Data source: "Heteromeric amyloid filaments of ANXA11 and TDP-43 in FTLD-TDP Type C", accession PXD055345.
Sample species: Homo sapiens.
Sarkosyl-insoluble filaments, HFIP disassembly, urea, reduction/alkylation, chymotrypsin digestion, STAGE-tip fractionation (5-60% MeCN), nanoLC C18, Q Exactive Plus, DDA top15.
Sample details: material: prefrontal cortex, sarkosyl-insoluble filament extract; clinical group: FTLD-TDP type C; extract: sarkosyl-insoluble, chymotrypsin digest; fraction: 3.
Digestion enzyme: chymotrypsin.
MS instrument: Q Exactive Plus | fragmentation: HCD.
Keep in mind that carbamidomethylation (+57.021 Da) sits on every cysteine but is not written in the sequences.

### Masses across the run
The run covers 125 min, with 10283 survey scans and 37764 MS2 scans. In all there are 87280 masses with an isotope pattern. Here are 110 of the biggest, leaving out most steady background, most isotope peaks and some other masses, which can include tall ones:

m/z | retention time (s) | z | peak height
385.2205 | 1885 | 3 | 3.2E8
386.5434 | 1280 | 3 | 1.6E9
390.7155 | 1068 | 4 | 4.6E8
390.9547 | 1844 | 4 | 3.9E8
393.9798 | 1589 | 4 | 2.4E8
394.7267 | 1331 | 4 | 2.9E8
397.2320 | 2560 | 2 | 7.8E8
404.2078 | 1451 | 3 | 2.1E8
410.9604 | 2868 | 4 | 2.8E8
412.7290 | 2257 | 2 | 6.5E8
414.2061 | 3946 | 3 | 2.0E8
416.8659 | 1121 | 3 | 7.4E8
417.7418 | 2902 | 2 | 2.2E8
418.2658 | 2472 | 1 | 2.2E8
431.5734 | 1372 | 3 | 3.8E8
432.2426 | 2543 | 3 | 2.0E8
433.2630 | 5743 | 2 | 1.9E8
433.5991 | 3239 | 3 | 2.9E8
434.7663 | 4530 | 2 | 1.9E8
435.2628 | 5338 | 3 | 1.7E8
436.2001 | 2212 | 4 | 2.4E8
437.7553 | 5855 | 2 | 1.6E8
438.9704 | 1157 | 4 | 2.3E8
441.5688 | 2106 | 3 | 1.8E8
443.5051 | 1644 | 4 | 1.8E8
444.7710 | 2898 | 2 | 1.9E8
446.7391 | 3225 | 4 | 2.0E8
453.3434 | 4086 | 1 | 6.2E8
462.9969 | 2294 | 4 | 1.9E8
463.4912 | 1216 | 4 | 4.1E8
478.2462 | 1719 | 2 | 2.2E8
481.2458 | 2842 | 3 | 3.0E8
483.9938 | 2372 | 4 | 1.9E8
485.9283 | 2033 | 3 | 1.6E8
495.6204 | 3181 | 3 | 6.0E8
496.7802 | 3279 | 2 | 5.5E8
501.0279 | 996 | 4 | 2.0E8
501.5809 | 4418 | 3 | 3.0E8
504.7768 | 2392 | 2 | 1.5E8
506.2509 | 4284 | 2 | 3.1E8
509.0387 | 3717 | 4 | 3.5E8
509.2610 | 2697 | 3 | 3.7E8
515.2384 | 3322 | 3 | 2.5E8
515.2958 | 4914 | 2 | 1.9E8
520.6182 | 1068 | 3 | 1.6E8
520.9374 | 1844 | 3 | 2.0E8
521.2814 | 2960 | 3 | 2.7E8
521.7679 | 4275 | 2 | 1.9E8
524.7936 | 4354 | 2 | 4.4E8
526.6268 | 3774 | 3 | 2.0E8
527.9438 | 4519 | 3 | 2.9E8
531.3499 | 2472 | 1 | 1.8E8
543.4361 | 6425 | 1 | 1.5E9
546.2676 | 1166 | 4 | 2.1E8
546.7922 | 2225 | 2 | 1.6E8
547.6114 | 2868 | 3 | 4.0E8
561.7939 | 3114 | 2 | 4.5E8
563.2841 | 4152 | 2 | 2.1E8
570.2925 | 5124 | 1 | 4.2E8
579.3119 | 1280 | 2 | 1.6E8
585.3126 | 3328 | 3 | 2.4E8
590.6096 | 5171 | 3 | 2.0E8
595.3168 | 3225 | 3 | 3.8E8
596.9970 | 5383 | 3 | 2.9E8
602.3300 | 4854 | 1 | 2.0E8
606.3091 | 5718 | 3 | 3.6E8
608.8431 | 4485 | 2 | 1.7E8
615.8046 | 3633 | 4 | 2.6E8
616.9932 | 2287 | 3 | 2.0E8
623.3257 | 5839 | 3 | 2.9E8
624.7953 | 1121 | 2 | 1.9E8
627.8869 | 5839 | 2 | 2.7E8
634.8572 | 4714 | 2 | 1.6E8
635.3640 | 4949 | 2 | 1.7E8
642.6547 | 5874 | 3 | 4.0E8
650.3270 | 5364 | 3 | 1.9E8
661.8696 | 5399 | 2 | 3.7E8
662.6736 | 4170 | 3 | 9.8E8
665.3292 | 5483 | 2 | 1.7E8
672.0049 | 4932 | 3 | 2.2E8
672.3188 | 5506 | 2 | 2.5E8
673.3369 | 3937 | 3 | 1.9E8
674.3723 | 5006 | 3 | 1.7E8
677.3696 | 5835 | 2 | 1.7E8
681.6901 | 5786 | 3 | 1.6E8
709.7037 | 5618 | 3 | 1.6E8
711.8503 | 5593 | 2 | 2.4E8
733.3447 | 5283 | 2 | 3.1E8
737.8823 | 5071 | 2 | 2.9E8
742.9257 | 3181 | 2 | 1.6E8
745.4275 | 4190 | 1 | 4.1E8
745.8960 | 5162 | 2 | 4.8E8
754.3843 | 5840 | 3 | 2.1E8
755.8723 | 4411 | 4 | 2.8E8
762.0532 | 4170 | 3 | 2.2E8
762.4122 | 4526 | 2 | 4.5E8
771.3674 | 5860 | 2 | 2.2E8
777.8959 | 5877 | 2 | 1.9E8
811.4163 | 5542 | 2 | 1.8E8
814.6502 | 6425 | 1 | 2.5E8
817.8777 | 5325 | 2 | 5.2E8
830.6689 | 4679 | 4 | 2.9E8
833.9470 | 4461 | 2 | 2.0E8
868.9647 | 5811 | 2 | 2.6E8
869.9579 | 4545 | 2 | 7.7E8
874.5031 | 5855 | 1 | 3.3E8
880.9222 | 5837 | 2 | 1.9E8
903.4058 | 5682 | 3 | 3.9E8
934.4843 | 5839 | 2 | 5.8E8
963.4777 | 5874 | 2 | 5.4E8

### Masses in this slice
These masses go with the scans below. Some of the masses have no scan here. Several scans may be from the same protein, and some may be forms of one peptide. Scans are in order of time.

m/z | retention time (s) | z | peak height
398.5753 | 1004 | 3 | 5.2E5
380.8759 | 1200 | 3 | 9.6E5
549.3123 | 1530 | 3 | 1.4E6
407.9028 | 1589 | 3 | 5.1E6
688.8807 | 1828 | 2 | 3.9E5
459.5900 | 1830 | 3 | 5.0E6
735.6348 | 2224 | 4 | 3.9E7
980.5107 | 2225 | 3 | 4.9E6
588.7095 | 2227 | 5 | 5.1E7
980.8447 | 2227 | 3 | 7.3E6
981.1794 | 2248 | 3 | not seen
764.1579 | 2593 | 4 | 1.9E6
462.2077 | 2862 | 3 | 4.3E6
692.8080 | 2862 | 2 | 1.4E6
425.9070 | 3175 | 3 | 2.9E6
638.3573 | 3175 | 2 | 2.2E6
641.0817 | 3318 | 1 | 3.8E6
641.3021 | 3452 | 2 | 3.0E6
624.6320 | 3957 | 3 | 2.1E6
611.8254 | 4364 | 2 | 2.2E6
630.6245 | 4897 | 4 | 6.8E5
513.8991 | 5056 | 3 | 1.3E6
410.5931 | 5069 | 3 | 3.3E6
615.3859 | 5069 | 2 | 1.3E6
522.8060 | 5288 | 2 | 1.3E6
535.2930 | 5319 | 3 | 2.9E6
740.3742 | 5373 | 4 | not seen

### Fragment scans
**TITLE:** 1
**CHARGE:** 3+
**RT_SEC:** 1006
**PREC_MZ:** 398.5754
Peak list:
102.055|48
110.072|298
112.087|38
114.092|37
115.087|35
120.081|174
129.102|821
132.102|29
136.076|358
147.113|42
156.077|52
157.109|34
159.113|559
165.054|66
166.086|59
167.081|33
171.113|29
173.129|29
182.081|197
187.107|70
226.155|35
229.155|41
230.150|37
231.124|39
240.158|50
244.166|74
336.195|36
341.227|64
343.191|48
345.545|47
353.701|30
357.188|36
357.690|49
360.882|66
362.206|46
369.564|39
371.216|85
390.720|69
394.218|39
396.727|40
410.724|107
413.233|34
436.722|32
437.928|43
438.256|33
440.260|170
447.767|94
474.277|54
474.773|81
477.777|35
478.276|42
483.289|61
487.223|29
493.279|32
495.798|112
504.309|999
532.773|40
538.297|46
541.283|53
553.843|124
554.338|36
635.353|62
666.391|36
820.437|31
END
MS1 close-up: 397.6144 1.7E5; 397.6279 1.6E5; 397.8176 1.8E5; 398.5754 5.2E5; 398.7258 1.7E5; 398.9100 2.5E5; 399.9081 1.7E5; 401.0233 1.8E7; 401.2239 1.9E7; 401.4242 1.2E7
Assigned peaks: 132.102 (y1) | 229.155 (y2) | 413.233 (y4) | 666.391 (y6) | 440.260 (y8^2) | 504.309 (y9^2) | 553.843 (y10^2) | 369.564 (y10^3) | 187.107 (b2) | 483.289 (b9^2) | 114.092 (y1-H2O) | 495.798 (y9-NH3^2) | 474.277 (b9-H2O^2) | 474.773 (b9-NH3^2) | 159.113 (a2) | 112.087 (immonium R-NH3)
Sequences that fit:
- SVKGRPRPSPL, 0.99
From: Inverted formin-2 (INF2, Q27J81)

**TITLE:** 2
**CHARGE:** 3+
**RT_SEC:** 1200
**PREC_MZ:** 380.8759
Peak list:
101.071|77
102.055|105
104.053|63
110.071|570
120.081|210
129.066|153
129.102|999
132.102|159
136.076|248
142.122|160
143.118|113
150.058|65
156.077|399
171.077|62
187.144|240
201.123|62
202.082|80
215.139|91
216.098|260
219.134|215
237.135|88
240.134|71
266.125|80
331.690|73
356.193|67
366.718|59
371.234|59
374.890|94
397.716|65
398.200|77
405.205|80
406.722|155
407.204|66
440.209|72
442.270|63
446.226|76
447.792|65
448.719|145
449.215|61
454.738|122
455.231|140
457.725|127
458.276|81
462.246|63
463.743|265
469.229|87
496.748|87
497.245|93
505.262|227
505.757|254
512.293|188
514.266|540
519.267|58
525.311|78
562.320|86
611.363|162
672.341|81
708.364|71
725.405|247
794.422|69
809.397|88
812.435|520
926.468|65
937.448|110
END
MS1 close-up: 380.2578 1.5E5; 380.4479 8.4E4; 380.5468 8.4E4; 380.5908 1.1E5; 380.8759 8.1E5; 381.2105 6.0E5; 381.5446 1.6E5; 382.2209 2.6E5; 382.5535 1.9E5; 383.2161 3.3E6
Assigned peaks: 132.102 (y1) | 219.134 (y2) | 356.193 (y3) | 512.293 (y4) | 611.363 (y5) | 725.405 (y6) | 812.435 (y7) | 406.722 (y7^2) | 463.743 (y8^2) | 514.266 (y9^2) | 215.139 (b2) | 505.262 (b9^2) | 201.123 (y2-H2O) | 794.422 (y7-H2O) | 397.716 (y7-H2O^2) | 454.738 (y8-H2O^2) | 455.231 (y8-NH3^2) | 505.757 (y9-NH3^2) | 398.200 (b4-H2O) | 496.748 (b9-NH3^2) | 187.144 (a2) | 202.082 (internal-NS) | 216.098 (internal-TN) | 110.071 (immonium H) | 497.245 (b9-NH3^2+i)
Sequences that fit:
- ITNSNVRHSL, 0.99
From: Galactokinase (GALK1, P51570)

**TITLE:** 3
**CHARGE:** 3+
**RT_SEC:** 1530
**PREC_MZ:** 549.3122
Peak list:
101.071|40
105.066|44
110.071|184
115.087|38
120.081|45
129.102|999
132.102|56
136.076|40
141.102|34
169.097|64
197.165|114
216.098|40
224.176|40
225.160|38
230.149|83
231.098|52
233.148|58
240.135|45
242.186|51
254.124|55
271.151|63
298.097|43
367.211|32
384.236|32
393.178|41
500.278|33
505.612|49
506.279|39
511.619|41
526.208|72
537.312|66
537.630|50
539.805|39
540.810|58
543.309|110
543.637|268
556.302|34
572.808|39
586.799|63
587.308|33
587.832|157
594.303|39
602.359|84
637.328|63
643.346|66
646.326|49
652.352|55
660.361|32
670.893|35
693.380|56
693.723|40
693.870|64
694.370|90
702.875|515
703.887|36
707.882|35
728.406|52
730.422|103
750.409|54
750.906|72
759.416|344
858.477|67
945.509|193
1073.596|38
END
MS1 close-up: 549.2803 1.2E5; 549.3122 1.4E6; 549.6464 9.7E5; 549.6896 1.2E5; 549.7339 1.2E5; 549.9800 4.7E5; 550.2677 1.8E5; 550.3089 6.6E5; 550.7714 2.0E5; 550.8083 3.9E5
Assigned peaks: 132.102 (y1) | 233.148 (y2) | 602.359 (y5) | 730.422 (y6) | 858.477 (y7) | 945.509 (y8) | 1073.596 (y9) | 537.312 (y9^2) | 587.832 (y10^2) | 652.352 (y11^2) | 702.875 (y12^2) | 759.416 (y13^2) | 242.186 (b2) | 643.346 (y11-H2O^2) | 693.870 (y12-H2O^2) | 750.409 (y13-H2O^2) | 750.906 (y13-NH3^2) | 224.176 (b2-H2O) | 225.160 (b2-NH3) | 556.302 (b5-NH3) | 543.309 (prec-H2O^3) | 543.637 (prec-NH3^3) | 216.098 (internal-SQ) | 230.149 (internal-TK) | 231.098 (internal-TE) | 271.151 (internal-NR) | 101.071 (immonium Q) | 694.370 (y12-H2O^2+i)
Sequences that fit:
- KLTETKSQQNRVTL, 0.99
From: Inverted formin-2 (INF2, Q27J81)

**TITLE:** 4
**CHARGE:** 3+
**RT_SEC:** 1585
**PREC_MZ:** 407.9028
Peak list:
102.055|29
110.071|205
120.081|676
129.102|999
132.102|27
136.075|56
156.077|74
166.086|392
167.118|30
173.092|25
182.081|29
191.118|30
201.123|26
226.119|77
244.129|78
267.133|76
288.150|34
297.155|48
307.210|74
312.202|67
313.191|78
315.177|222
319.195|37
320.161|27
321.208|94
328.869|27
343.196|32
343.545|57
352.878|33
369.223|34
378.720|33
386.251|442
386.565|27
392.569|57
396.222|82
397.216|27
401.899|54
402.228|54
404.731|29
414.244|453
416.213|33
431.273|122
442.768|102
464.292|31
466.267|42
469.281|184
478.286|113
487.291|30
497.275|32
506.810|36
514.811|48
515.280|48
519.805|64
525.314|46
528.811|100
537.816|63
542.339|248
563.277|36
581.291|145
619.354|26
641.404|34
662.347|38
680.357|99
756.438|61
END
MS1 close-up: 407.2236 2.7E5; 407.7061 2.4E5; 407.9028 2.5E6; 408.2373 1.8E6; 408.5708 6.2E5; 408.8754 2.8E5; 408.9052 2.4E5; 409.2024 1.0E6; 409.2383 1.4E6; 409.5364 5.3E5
Assigned peaks: 166.086 (y1) | 267.133 (y2) | 466.267 (y4) | 581.291 (y5) | 680.357 (y6) | 404.731 (y7^2) | 315.177 (b3) | 414.244 (b4) | 542.339 (b5) | 641.404 (b6) | 321.208 (b6^2) | 756.438 (b7) | 378.720 (b7^2) | 442.768 (b8^2) | 478.286 (b9^2) | 528.811 (b10^2) | 320.161 (y3-H2O) | 563.277 (y5-H2O) | 662.347 (y6-H2O) | 397.216 (b4-NH3) | 525.314 (b5-NH3) | 312.202 (b6-H2O^2) | 469.281 (b9-H2O^2) | 519.805 (b10-H2O^2) | 386.251 (a4) | 401.899 (prec-H2O^3) | 402.228 (prec-NH3^3) | 173.092 (internal-AT) | 244.129 (internal-DK) | 343.196 (internal-KVD) | 416.213 (internal-DKAT) | 120.081 (immonium F)
Sequences that fit:
- RTGVKVDKATF, 0.99
From: Rho GDP-dissociation inhibitor 2 (ARHGDIB, P52566)

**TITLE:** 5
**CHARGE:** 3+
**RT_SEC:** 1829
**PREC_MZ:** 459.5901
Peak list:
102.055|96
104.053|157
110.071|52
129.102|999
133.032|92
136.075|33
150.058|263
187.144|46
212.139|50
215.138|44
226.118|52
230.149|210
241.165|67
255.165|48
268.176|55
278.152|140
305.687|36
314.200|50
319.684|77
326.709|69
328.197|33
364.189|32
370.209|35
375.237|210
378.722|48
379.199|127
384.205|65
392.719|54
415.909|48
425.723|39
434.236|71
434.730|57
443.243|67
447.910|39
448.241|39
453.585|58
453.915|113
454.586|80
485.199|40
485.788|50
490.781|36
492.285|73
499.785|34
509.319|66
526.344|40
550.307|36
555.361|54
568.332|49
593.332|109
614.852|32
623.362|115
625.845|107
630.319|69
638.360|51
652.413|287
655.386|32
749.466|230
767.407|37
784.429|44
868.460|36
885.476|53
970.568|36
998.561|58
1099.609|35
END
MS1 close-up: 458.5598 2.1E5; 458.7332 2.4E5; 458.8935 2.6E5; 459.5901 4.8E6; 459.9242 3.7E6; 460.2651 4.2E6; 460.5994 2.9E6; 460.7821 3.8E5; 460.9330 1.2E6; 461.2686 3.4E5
Assigned peaks: 150.058 (y1) | 278.152 (y2) | 379.199 (y3) | 492.285 (y4) | 593.332 (y5) | 526.344 (b4) | 655.386 (b5) | 328.197 (b5^2) | 784.429 (b6) | 392.719 (b6^2) | 885.476 (b7) | 443.243 (b7^2) | 998.561 (b8) | 499.785 (b8^2) | 1099.609 (b9) | 550.307 (b9^2) | 268.176 (b2-NH3) | 509.319 (b4-NH3) | 255.165 (b4-NH3^2) | 638.360 (b5-NH3) | 319.684 (b5-NH3^2) | 767.407 (b6-NH3) | 384.205 (b6-NH3^2) | 434.236 (b7-H2O^2) | 434.730 (b7-NH3^2) | 490.781 (b8-H2O^2) | 970.568 (a8) | 453.585 (prec-H2O^3) | 453.915 (prec-NH3^3) | 102.055 (immonium E) | 104.053 (immonium M)
Sequences that fit:
- KRLQEETLTKM, 0.99
From: KH domain-containing, RNA-binding, signal transduction-associated protein 3 (KHDRBS3, O75525)

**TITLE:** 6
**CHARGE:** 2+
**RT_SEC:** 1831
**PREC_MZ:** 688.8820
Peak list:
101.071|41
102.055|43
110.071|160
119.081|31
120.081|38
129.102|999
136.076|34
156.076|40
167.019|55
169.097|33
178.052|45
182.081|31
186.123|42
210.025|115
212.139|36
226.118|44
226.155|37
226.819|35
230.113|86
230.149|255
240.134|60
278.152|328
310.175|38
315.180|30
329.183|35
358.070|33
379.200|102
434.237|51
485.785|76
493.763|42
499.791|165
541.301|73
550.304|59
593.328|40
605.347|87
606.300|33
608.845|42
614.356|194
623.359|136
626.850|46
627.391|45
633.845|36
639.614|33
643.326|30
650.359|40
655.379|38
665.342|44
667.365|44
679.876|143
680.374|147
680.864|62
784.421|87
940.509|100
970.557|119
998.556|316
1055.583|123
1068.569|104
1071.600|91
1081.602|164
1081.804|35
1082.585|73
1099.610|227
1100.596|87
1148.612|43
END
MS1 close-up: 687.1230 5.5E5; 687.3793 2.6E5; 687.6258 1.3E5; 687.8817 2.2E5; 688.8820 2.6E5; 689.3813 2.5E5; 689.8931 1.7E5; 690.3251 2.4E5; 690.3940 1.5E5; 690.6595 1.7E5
Same neutral mass as scan 5, in a different charge state and at about the same time. Shared peaks include scan 5's b6, b8, b8^2, b9, b9^2, y2, y3 and y5.
Assigned peaks: 278.152 (y2) | 379.200 (y3) | 593.328 (y5) | 655.379 (b5) | 784.421 (b6) | 998.556 (b8) | 499.791 (b8^2) | 1099.610 (b9) | 550.304 (b9^2) | 614.356 (b10^2) | 434.237 (b7-H2O^2) | 1081.602 (b9-H2O) | 1082.585 (b9-NH3) | 541.301 (b9-H2O^2) | 605.347 (b10-H2O^2) | 627.391 (a5) | 970.557 (a8) | 679.876 (prec-H2O^2) | 680.374 (prec-NH3^2) | 101.071 (immonium Q) | 102.055 (immonium E)
Sequences that fit:
- KRLQEETLTKM, 0.99
From: KH domain-containing, RNA-binding, signal transduction-associated protein 3 (KHDRBS3, O75525)

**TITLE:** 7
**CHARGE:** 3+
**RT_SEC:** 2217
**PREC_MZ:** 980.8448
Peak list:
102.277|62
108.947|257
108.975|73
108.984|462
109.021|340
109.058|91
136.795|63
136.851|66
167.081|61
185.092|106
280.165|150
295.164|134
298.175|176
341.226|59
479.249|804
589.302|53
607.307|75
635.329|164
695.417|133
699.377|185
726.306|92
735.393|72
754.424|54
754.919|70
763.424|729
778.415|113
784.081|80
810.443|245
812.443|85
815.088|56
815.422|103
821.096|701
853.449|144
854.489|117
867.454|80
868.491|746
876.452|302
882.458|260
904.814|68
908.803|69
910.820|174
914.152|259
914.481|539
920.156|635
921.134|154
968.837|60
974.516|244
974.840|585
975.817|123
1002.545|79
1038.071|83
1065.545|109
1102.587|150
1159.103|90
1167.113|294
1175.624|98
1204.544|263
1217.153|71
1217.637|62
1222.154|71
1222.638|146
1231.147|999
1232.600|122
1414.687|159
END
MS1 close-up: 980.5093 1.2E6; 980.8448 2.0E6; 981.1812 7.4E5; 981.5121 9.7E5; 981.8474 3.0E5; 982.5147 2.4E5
Assigned peaks: 295.164 (y2) | 479.249 (y4) | 607.307 (y5) | 1204.544 (y11) | 1414.687 (y13) | 1065.545 (y19^2) | 341.226 (b3) | 695.417 (b6) | 810.443 (b7) | 635.329 (b11^2) | 699.377 (b12^2) | 763.424 (b13^2) | 868.491 (b15^2) | 1002.545 (b18^2) | 1038.071 (b19^2) | 1102.587 (b20^2) | 1167.113 (b21^2) | 1231.147 (b22^2) | 589.302 (y5-H2O) | 754.424 (b13-H2O^2) | 974.840 (prec-NH3^3) | 167.081 (internal-PS-H2O) | 185.092 (internal-PS) | 280.165 (internal-PSL-H2O) | 298.175 (internal-PSL) | 754.919 (b13-H2O^2+i)
Sequences that fit:
- IARKPEDRSSEKKPLPGNAEEQPSLY isolated at M+1, 0.99
From: Novel acetylcholine receptor chaperone (TMEM35A, Q53FP2)

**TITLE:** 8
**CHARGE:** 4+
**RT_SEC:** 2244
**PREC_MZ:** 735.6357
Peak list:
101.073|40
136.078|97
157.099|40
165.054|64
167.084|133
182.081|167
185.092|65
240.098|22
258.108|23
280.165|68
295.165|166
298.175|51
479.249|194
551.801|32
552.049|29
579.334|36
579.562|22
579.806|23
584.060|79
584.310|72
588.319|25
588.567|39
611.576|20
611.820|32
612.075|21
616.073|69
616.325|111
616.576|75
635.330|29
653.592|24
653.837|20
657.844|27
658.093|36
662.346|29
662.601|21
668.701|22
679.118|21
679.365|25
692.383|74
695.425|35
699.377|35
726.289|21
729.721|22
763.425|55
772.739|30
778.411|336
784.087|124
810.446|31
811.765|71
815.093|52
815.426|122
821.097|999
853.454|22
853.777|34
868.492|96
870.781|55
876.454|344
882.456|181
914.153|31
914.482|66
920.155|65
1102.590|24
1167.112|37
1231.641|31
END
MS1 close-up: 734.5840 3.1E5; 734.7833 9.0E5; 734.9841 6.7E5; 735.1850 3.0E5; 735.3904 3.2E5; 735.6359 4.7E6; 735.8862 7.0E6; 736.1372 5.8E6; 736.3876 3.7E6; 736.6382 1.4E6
Assigned peaks: 182.081 (y1) | 295.165 (y2) | 479.249 (y4) | 695.425 (b6) | 810.446 (b7) | 635.330 (b11^2) | 699.377 (b12^2) | 763.425 (b13^2) | 868.492 (b15^2) | 579.334 (b15^3) | 668.701 (b18^3) | 692.383 (b19^3) | 1102.590 (b20^2) | 1167.112 (b21^2) | 778.411 (b21^3) | 821.097 (b22^3) | 853.454 (b23^3) | 882.456 (b24^3) | 920.155 (b25^3) | 185.092 (internal-PS) | 240.098 (internal-EQ-H2O) | 258.108 (internal-EQ) | 280.165 (internal-PSL-H2O) | 298.175 (internal-PSL) | 136.078 (immonium Y)
Sequences that fit:
- IARKPEDRSSEKKPLPGNAEEQPSLY, 0.99
From: Novel acetylcholine receptor chaperone (TMEM35A, Q53FP2)

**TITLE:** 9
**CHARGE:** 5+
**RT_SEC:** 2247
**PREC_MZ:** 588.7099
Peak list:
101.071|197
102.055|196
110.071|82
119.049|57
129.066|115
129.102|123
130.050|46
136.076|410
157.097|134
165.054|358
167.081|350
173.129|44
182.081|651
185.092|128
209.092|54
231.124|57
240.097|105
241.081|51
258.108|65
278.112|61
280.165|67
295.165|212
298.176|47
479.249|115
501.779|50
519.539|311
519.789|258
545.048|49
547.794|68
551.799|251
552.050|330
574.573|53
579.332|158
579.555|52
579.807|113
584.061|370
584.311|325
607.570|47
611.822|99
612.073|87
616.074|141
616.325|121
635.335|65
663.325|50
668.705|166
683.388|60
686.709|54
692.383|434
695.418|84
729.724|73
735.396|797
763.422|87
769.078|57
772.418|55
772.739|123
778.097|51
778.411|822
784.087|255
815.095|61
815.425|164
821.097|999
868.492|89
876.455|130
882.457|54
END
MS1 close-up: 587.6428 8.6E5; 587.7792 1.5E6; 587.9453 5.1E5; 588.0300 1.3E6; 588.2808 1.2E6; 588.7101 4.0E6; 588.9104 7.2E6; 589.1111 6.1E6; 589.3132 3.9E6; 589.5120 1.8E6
The same neutral mass as scan 8, in a different charge state and at about the same time. The peaks in common include scan 8's b18^3, b19^3, b21^3, b22^3, b24^3, y1, y2 and y4.
Assigned peaks: 182.081 (y1) | 295.165 (y2) | 479.249 (y4) | 695.418 (b6) | 635.335 (b11^2) | 763.422 (b13^2) | 868.492 (b15^2) | 579.332 (b15^3) | 668.705 (b18^3) | 692.383 (b19^3) | 735.396 (b20^3) | 778.411 (b21^3) | 821.097 (b22^3) | 882.457 (b24^3) | 157.097 (internal-PS-CO) | 167.081 (internal-PS-H2O) | 185.092 (internal-PS) | 240.097 (internal-EQ-H2O) | 258.108 (internal-EQ) | 280.165 (internal-PSL-H2O) | 298.176 (internal-PSL) | 101.071 (immonium Q) | 102.055 (immonium E) | 136.076 (immonium Y)
Sequences that fit:
- IARKPEDRSSEKKPLPGNAEEQPSLY, 0.90
From: Novel acetylcholine receptor chaperone (TMEM35A, Q53FP2)

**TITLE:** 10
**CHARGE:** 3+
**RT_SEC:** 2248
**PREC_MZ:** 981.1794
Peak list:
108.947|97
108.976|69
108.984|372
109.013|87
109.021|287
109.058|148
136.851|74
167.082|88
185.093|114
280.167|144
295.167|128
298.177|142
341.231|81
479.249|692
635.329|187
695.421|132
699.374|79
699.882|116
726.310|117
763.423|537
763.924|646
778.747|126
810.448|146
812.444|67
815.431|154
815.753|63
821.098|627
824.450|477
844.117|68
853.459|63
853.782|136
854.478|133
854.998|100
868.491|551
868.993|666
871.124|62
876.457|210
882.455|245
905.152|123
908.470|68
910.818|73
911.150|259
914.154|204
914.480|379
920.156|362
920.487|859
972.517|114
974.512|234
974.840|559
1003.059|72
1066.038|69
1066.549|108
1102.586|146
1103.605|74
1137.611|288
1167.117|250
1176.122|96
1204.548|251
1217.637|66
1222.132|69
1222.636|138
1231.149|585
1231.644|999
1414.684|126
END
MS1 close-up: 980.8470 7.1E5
Assigned peaks: 295.167 (y2) | 479.249 (y4) | 1204.548 (y11) | 1414.684 (y13) | 341.231 (b3) | 695.421 (b6) | 810.448 (b7) | 635.329 (b11^2) | 699.374 (b12^2) | 763.423 (b13^2) | 868.491 (b15^2) | 1102.586 (b20^2) | 1167.117 (b21^2) | 1231.149 (b22^2) | 1222.132 (b22-H2O^2) | 1222.636 (b22-NH3^2) | 974.512 (prec-H2O^3) | 974.840 (prec-NH3^3) | 280.167 (internal-PSL-H2O) | 298.177 (internal-PSL) | 699.882 (b12^2+i) | 763.924 (b13^2+i) | 868.993 (b15^2+i) | 1231.644 (b22^2+i)
Sequences that fit:
- IARKPEDRSSEKKPLPGNAEEQPSLY isolated at M+2, 0.90
From: Novel acetylcholine receptor chaperone (TMEM35A, Q53FP2)

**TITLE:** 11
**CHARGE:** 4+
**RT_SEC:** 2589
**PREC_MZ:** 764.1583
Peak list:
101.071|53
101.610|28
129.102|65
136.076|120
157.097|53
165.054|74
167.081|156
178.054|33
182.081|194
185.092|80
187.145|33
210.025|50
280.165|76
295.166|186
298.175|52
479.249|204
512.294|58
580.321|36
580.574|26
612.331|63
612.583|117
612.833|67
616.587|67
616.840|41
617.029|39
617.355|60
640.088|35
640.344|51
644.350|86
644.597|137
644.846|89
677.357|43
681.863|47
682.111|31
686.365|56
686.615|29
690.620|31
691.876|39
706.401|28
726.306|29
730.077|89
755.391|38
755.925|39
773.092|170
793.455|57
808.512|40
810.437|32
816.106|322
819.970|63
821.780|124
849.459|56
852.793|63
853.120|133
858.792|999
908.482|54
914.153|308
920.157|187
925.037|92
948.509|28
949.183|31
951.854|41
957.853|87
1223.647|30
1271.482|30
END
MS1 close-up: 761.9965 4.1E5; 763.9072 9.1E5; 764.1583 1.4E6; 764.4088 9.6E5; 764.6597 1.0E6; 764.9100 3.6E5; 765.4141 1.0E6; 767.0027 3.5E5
Assigned peaks: 182.081 (y1) | 295.166 (y2) | 479.249 (y4) | 808.512 (b7) | 691.876 (b12^2) | 755.925 (b13^2) | 819.970 (b14^2) | 925.037 (b16^2) | 617.029 (b16^3) | 706.401 (b19^3) | 730.077 (b20^3) | 773.092 (b21^3) | 1223.647 (b22^2) | 816.106 (b22^3) | 858.792 (b23^3) | 920.157 (b25^3) | 957.853 (b26^3) | 157.097 (internal-PS-CO) | 167.081 (internal-PS-H2O) | 185.092 (internal-PS) | 280.165 (internal-PSL-H2O) | 298.175 (internal-PSL) | 101.071 (immonium Q) | 136.076 (immonium Y)
Sequences that fit:
- LIARKPEDRSSEKKPLPGNAEEQPSLY isolated at M+1, 0.90
From: Novel acetylcholine receptor chaperone (TMEM35A, Q53FP2)

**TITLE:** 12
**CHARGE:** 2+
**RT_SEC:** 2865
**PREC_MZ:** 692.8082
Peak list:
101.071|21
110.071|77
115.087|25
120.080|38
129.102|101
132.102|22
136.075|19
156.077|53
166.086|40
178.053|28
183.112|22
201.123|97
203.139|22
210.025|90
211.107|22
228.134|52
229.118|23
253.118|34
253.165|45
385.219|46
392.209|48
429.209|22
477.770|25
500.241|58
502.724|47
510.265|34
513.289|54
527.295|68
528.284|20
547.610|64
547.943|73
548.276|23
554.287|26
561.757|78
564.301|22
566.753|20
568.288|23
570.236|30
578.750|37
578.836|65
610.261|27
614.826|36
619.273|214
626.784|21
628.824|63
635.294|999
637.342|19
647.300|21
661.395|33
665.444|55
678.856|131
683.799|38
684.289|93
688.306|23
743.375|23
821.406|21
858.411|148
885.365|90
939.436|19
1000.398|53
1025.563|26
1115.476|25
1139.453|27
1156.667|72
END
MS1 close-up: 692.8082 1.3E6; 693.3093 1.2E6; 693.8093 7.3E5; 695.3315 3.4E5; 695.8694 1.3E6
Assigned peaks: 166.086 (y1) | 253.118 (y2) | 885.365 (y7) | 1000.398 (y8) | 578.750 (y9^2) | 635.294 (y10^2) | 229.118 (b2) | 385.219 (b3) | 500.241 (b4) | 688.306 (b6) | 502.724 (b8^2) | 566.753 (b9^2) | 610.261 (b10^2) | 1139.453 (y9-NH3) | 570.236 (y9-NH3^2) | 626.784 (y10-NH3^2) | 211.107 (b2-H2O) | 1115.476 (b9-NH3) | 201.123 (a2) | 683.799 (prec-H2O^2) | 684.289 (prec-NH3^2) | 101.071 (immonium Q) | 120.080 (immonium F)
Sequences that fit:
- DIRDGMCRQSF, 0.99
From: Guanine nucleotide-binding protein subunit beta-4 (GNB4, Q9HAV0)

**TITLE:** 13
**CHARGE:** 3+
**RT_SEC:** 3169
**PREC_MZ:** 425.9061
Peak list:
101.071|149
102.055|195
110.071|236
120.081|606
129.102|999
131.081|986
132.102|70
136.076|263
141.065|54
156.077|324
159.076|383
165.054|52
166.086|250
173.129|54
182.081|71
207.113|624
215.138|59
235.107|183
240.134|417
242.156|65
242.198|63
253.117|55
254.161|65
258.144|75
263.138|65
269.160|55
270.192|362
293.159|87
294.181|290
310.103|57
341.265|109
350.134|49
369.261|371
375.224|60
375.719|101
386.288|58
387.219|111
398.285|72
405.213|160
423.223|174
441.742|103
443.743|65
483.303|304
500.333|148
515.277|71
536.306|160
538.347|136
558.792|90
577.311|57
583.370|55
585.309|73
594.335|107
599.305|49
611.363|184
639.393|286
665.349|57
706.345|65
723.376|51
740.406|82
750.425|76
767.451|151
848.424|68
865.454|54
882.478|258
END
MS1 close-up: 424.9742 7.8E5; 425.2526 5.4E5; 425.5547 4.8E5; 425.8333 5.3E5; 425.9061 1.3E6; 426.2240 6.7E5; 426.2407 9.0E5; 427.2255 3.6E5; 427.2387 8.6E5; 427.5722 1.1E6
Assigned peaks: 166.086 (y1) | 294.181 (y2) | 423.223 (y3) | 536.306 (y4) | 665.349 (y5) | 270.192 (b2) | 369.261 (b3) | 483.303 (b4) | 242.156 (b4^2) | 611.363 (b5) | 740.406 (b6) | 405.213 (y3-H2O) | 594.335 (b5-NH3) | 723.376 (b6-NH3) | 242.198 (a2) | 341.265 (a3) | 583.370 (a5) | 101.071 (immonium Q) | 102.055 (immonium E) | 120.081 (immonium F)
Sequences that fit:
- RLVNQEIEKF, 0.99
From: KH domain-containing, RNA-binding, signal transduction-associated protein 3 (KHDRBS3, O75525)

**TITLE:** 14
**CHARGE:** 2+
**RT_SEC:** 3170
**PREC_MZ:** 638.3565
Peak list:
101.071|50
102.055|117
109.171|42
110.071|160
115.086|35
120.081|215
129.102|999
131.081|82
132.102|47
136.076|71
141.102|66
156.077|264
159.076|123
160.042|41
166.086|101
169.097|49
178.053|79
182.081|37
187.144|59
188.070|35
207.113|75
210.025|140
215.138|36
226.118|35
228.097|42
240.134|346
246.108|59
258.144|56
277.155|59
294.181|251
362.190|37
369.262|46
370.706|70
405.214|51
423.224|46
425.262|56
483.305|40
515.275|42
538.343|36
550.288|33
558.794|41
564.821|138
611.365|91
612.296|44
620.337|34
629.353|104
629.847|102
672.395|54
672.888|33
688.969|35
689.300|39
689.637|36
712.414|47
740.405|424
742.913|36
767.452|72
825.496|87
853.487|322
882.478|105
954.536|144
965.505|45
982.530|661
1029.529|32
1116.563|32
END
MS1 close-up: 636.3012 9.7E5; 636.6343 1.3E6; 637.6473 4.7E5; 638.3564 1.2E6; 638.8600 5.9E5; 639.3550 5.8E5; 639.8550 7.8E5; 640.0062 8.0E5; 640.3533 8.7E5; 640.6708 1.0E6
Same neutral mass as scan 13, in a different charge state and at about the same time. The peaks in common include scan 13's b3, b4, b5, b6, y1, y2 and y3.
Assigned peaks: 166.086 (y1) | 294.181 (y2) | 423.224 (y3) | 369.262 (b3) | 483.305 (b4) | 611.365 (b5) | 740.405 (b6) | 370.706 (b6^2) | 853.487 (b7) | 982.530 (b8) | 277.155 (y2-NH3) | 405.214 (y3-H2O) | 362.190 (b6-NH3^2) | 965.505 (b8-NH3) | 712.414 (a6) | 825.496 (a7) | 954.536 (a8) | 629.353 (prec-H2O^2) | 629.847 (prec-NH3^2) | 101.071 (immonium Q) | 102.055 (immonium E) | 120.081 (immonium F)
Sequences that fit:
- RLVNQEIEKF, 0.99
From: KH domain-containing, RNA-binding, signal transduction-associated protein 3 (KHDRBS3, O75525)

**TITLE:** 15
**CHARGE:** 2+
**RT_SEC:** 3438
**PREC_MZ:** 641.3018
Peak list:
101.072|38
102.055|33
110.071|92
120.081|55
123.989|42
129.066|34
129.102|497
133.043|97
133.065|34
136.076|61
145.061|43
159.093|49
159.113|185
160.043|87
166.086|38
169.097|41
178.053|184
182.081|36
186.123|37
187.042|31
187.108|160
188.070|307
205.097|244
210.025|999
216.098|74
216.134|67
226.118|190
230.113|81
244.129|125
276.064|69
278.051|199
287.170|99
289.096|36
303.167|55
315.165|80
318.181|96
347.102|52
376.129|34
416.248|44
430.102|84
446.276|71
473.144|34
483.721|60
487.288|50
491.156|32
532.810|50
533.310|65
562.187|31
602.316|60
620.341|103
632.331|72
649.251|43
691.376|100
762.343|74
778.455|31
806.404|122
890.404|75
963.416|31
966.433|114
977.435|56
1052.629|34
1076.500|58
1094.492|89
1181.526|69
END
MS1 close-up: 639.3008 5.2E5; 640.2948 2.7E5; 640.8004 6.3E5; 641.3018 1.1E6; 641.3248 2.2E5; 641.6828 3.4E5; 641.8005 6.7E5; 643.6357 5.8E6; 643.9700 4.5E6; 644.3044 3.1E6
Assigned peaks: 205.097 (y1) | 318.181 (y2) | 446.276 (y3) | 533.310 (y4) | 620.341 (y5) | 691.376 (y6) | 806.404 (y7) | 966.433 (y8) | 483.721 (y8^2) | 1094.492 (y10) | 1181.526 (y11) | 187.108 (b2) | 244.129 (b3) | 315.165 (b4) | 963.416 (b10) | 1076.500 (b11) | 169.097 (b2-H2O) | 226.118 (b3-H2O) | 159.113 (a2) | 216.134 (a3) | 287.170 (a4) | 216.098 (internal-SGA) | 289.096 (internal-GAC) | 303.167 (internal-SSK) | 347.102 (internal-ACD) | 376.129 (internal-SGAC) | 416.248 (internal-SSKL) | 133.043 (immonium C(cam)) | 159.093 (immonium W)
Sequences that fit:
- VSGACDASSKLW isolated at M+1, 0.99
From: Guanine nucleotide-binding protein subunit beta-4 (GNB4, Q9HAV0)

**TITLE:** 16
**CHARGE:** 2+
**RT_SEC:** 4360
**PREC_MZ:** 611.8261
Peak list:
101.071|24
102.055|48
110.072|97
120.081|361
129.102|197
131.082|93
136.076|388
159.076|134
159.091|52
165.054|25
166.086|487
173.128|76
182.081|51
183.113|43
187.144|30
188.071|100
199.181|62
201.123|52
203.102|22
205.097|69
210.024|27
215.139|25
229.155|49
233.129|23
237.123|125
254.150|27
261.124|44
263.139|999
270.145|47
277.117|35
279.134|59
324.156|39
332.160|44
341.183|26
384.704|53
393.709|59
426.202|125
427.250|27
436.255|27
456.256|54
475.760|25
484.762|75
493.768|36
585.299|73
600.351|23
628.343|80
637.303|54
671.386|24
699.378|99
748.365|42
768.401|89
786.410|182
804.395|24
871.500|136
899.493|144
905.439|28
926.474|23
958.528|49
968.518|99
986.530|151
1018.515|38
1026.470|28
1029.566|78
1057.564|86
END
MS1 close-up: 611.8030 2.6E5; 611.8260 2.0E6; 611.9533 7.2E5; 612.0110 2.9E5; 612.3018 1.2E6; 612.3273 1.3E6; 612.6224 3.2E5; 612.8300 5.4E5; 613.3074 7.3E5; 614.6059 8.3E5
Assigned peaks: 166.086 (y1) | 237.123 (y2) | 324.156 (y3) | 628.343 (b5) | 699.378 (b6) | 786.410 (b7) | 393.709 (b7^2) | 899.493 (b8) | 986.530 (b9) | 493.768 (b9^2) | 1057.564 (b10) | 768.401 (b7-H2O) | 384.704 (b7-H2O^2) | 968.518 (b9-H2O) | 484.762 (b9-H2O^2) | 203.102 (a2) | 600.351 (a5) | 671.386 (a6) | 871.500 (a8) | 958.528 (a9) | 1029.566 (a10) | 101.071 (immonium Q) | 102.055 (immonium E) | 120.081 (immonium F)
Sequences that fit:
- TERLQASISAF, 0.99
From: Inverted formin-2 (INF2, Q27J81)

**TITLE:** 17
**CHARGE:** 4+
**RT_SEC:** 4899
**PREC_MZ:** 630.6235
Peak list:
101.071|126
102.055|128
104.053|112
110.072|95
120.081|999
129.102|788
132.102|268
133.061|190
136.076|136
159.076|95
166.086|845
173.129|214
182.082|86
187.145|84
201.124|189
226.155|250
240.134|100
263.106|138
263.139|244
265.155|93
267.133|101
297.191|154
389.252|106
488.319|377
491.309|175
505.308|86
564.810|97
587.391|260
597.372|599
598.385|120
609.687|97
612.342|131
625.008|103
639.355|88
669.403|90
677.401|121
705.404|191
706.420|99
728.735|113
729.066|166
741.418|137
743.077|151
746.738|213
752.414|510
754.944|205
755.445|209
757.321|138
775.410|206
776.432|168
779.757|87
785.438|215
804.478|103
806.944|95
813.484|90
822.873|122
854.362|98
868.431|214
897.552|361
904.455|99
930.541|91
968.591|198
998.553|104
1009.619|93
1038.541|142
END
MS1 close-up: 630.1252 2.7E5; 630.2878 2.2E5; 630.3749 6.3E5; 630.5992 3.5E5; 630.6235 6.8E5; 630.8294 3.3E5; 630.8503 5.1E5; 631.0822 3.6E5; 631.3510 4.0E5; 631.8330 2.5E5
Assigned peaks: 132.102 (y1) | 389.252 (y3) | 488.319 (y4) | 587.391 (y5) | 897.552 (y8) | 968.591 (y9) | 597.372 (y11^2) | 705.404 (y13^2) | 754.944 (y14^2) | 804.478 (y15^2) | 129.102 (b2^2) | 813.484 (b8) | 505.308 (b10^2) | 297.191 (internal-PKA) | 755.445 (y14^2+i)
Sequences that fit:
- KKTLLGDGPVVTDPKAPNVVVTRL isolated at M+2, 0.99
From: Rho GDP-dissociation inhibitor 2 (ARHGDIB, P52566)

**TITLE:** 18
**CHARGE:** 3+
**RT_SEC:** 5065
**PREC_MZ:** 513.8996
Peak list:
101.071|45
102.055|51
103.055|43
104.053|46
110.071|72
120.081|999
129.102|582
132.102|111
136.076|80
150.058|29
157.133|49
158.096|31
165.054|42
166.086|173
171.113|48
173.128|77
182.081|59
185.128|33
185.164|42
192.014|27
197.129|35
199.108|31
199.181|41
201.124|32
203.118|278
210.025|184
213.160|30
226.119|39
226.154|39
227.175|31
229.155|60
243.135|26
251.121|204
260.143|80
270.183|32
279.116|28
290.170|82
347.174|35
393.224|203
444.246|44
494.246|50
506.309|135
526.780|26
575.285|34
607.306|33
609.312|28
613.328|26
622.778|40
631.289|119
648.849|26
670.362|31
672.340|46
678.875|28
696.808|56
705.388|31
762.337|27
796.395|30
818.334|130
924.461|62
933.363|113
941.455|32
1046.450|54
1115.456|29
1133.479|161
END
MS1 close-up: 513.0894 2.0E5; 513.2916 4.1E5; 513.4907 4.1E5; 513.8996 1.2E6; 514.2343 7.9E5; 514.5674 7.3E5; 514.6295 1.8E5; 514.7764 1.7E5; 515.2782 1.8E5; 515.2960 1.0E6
Assigned peaks: no ion series assigned
Sequences that fit: unassigned

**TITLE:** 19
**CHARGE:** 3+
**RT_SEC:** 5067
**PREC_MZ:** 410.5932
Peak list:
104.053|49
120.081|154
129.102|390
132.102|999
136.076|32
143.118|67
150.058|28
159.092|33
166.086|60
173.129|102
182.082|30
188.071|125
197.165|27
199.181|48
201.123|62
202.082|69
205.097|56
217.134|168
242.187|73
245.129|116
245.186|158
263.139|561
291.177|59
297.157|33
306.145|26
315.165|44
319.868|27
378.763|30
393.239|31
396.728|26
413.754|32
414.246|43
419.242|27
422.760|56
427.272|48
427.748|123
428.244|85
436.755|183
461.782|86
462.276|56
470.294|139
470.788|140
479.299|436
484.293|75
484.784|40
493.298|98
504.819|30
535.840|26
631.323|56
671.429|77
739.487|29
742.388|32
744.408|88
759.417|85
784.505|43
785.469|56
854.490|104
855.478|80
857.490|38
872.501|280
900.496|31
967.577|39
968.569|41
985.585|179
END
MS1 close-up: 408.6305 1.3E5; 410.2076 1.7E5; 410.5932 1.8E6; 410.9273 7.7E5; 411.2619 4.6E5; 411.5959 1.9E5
Assigned peaks: 132.102 (y1) | 245.186 (y2) | 242.187 (b2) | 671.429 (b6) | 785.469 (b7) | 393.239 (b7^2) | 872.501 (b8) | 436.755 (b8^2) | 985.585 (b9) | 493.298 (b9^2) | 484.293 (b4-NH3) | 854.490 (b8-H2O) | 855.478 (b8-NH3) | 427.748 (b8-H2O^2) | 428.244 (b8-NH3^2) | 967.577 (b9-H2O) | 484.784 (b9-NH3^2) | 173.129 (internal-SI-CO) | 201.123 (internal-SI) | 202.082 (internal-NS) | 297.157 (internal-INS-H2O) | 315.165 (internal-INS) | 104.053 (immonium M)
Sequences that fit:
- LKKMGINSILL, 0.98
From: Novel acetylcholine receptor chaperone (TMEM35A, Q53FP2)

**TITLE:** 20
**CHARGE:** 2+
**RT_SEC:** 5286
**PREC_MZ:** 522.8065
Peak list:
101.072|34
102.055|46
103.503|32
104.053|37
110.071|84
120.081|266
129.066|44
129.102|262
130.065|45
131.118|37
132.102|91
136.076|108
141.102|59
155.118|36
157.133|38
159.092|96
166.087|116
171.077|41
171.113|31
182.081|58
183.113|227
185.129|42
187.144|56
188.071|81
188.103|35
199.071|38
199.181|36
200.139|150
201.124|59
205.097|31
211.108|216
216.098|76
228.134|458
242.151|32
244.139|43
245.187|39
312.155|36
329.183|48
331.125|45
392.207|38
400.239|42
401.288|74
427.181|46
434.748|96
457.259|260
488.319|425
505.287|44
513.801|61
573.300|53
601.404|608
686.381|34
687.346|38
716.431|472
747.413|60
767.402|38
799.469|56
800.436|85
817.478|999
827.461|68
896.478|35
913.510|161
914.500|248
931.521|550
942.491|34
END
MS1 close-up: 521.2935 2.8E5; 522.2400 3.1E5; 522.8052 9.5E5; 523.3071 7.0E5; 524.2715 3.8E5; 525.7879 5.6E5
Assigned peaks: 132.102 (y1) | 245.187 (y2) | 401.288 (y3) | 488.319 (y4) | 601.404 (y5) | 716.431 (y6) | 817.478 (y7) | 931.521 (y8) | 228.134 (b2) | 329.183 (b3) | 913.510 (b8) | 457.259 (b8^2) | 799.469 (y7-H2O) | 400.239 (y7-H2O^2) | 914.500 (y8-NH3) | 211.108 (b2-NH3) | 312.155 (b3-NH3) | 427.181 (b4-NH3) | 392.207 (b7-NH3^2) | 896.478 (b8-NH3) | 200.139 (a2) | 513.801 (prec-H2O^2) | 183.113 (internal-LS-H2O) | 188.103 (internal-NT-CO) | 201.124 (internal-LS) | 216.098 (internal-NT) | 244.139 (internal-SR) | 331.125 (internal-NTD)
Sequences that fit:
- INTDLSRIL, 0.99
From: Large ribosomal subunit protein uL4 (RPL4, P36578)

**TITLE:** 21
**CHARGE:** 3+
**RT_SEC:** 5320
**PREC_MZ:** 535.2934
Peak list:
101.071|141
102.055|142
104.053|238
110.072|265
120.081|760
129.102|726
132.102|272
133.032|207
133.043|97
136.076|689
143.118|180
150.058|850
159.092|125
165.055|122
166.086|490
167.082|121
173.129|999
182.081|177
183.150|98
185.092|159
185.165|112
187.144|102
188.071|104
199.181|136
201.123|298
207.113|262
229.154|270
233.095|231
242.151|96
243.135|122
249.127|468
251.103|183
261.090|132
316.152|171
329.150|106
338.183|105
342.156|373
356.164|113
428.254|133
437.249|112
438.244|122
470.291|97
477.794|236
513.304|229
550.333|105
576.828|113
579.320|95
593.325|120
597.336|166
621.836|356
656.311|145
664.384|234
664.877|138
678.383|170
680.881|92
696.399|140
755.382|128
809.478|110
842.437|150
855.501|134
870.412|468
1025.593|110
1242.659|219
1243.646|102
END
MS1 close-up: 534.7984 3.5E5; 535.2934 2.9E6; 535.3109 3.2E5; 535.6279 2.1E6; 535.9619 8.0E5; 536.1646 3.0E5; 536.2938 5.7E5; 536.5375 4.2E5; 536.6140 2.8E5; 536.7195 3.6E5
Assigned peaks: 150.058 (y1) | 249.127 (y2) | 855.501 (b8) | 428.254 (b8^2) | 477.794 (b9^2) | 1025.593 (b10) | 513.304 (b10^2) | 593.325 (b11^2) | 1242.659 (b12) | 621.836 (b12^2) | 678.383 (b13^2) | 242.151 (internal-IGA) | 102.055 (immonium E) | 104.053 (immonium M) | 133.043 (immonium C(cam))
Sequences that fit:
- RKSIGALEVACGIVM, 0.98
From: Novel acetylcholine receptor chaperone (TMEM35A, Q53FP2)

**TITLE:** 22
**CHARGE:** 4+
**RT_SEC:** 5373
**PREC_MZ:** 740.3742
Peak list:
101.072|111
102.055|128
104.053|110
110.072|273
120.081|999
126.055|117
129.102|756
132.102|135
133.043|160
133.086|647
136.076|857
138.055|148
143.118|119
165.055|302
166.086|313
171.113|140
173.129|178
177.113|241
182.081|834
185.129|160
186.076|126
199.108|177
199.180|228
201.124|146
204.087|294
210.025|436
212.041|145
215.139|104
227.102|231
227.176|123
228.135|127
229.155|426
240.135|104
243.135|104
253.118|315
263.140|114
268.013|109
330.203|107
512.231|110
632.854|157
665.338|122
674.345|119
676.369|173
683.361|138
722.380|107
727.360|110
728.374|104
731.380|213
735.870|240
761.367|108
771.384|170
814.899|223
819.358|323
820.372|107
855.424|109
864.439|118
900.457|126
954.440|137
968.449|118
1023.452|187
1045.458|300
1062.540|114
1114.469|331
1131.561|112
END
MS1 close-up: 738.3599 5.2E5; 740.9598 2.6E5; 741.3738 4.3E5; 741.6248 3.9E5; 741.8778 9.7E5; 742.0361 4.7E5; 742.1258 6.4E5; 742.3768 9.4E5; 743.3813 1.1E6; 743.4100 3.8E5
Assigned peaks: 182.081 (y1) | 735.870 (y13^2) | 771.384 (y14^2) | 814.899 (y15^2) | 864.439 (y16^2) | 819.358 (b7) | 1045.458 (b9) | 727.360 (y13-NH3^2) | 102.055 (immonium E) | 110.072 (immonium H) | 120.081 (immonium F) | 136.076 (immonium Y)
Sequences that fit:
- REEFGAEPELAVSAPGRVNLIGEHTDY isolated at M+2, 0.90
From: Galactokinase (GALK1, P51570)

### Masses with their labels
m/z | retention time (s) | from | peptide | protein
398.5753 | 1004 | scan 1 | SVKGRPRPSPL | INF2
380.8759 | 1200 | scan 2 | ITNSNVRHSL | GALK1
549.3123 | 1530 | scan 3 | KLTETKSQQNRVTL | INF2
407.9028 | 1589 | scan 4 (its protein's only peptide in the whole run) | RTGVKVDKATF | ARHGDIB (rests on one peptide)
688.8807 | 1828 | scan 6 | KRLQEETLTKM | KHDRBS3
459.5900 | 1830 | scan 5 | KRLQEETLTKM | KHDRBS3
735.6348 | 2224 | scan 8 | IARKPEDRSSEKKPLPGNAEEQPSLY | TMEM35A
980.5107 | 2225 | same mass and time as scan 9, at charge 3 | IARKPEDRSSEKKPLPGNAEEQPSLY | TMEM35A
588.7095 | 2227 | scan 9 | IARKPEDRSSEKKPLPGNAEEQPSLY | TMEM35A
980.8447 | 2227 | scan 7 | IARKPEDRSSEKKPLPGNAEEQPSLY isolated at M+1 | TMEM35A
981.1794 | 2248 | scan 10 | IARKPEDRSSEKKPLPGNAEEQPSLY isolated at M+2 | TMEM35A
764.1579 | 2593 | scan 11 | LIARKPEDRSSEKKPLPGNAEEQPSLY isolated at M+1 | TMEM35A
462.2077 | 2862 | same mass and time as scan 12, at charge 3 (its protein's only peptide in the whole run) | DIRDGMCRQSF | GNB4 (rests on one peptide)
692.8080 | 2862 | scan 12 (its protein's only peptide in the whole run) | DIRDGMCRQSF | GNB4 (rests on one peptide)
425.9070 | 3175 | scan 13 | RLVNQEIEKF | KHDRBS3
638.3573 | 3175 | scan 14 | RLVNQEIEKF | KHDRBS3
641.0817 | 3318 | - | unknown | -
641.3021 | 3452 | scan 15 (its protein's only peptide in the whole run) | VSGACDASSKLW isolated at M+1 | GNB4 (rests on one peptide)
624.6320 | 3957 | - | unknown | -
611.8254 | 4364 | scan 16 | TERLQASISAF | INF2
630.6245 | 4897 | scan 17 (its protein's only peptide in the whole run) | KKTLLGDGPVVTDPKAPNVVVTRL isolated at M+2 | ARHGDIB (rests on one peptide)
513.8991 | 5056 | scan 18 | unknown | -
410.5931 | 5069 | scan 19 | LKKMGINSILL | TMEM35A
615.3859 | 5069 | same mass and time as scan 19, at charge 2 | LKKMGINSILL | TMEM35A
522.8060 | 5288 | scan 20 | INTDLSRIL | RPL4
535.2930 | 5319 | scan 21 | RKSIGALEVACGIVM | TMEM35A
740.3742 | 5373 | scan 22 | REEFGAEPELAVSAPGRVNLIGEHTDY isolated at M+2 | GALK1

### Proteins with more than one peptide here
- Scans 1, 3 and 16: 3 peptides of Inverted formin-2 (INF2, Q27J81). These scans cover residues 343-353, 787-800 and 866-876 of its 1249 residues.
- Scans 2 and 22: 2 peptides of Galactokinase (GALK1, P51570). These scans cover residues 21-47 and 222-231 of its 392 residues.
- Scans 4 and 17: 2 peptides of Rho GDP-dissociation inhibitor 2 (ARHGDIB, P52566). These scans cover residues 49-72 and 131-141 of its 201 residues.
- Scans 5, 6, 13 and 14: 2 peptides of KH domain-containing, RNA-binding, signal transduction-associated protein 3 (KHDRBS3, O75525). These scans cover residues 25-34 and 85-95 of its 346 residues.
- Scans 7, 8, 9, 10, 11, 19 and 21: 4 peptides of Novel acetylcholine receptor chaperone (TMEM35A, Q53FP2). These scans cover residues 54-79 and 130-156 of its 167 residues.
- Scans 12 and 15: 2 peptides of Guanine nucleotide-binding protein subunit beta-4 (GNB4, Q9HAV0). These scans cover residues 200-222 of its 340 residues.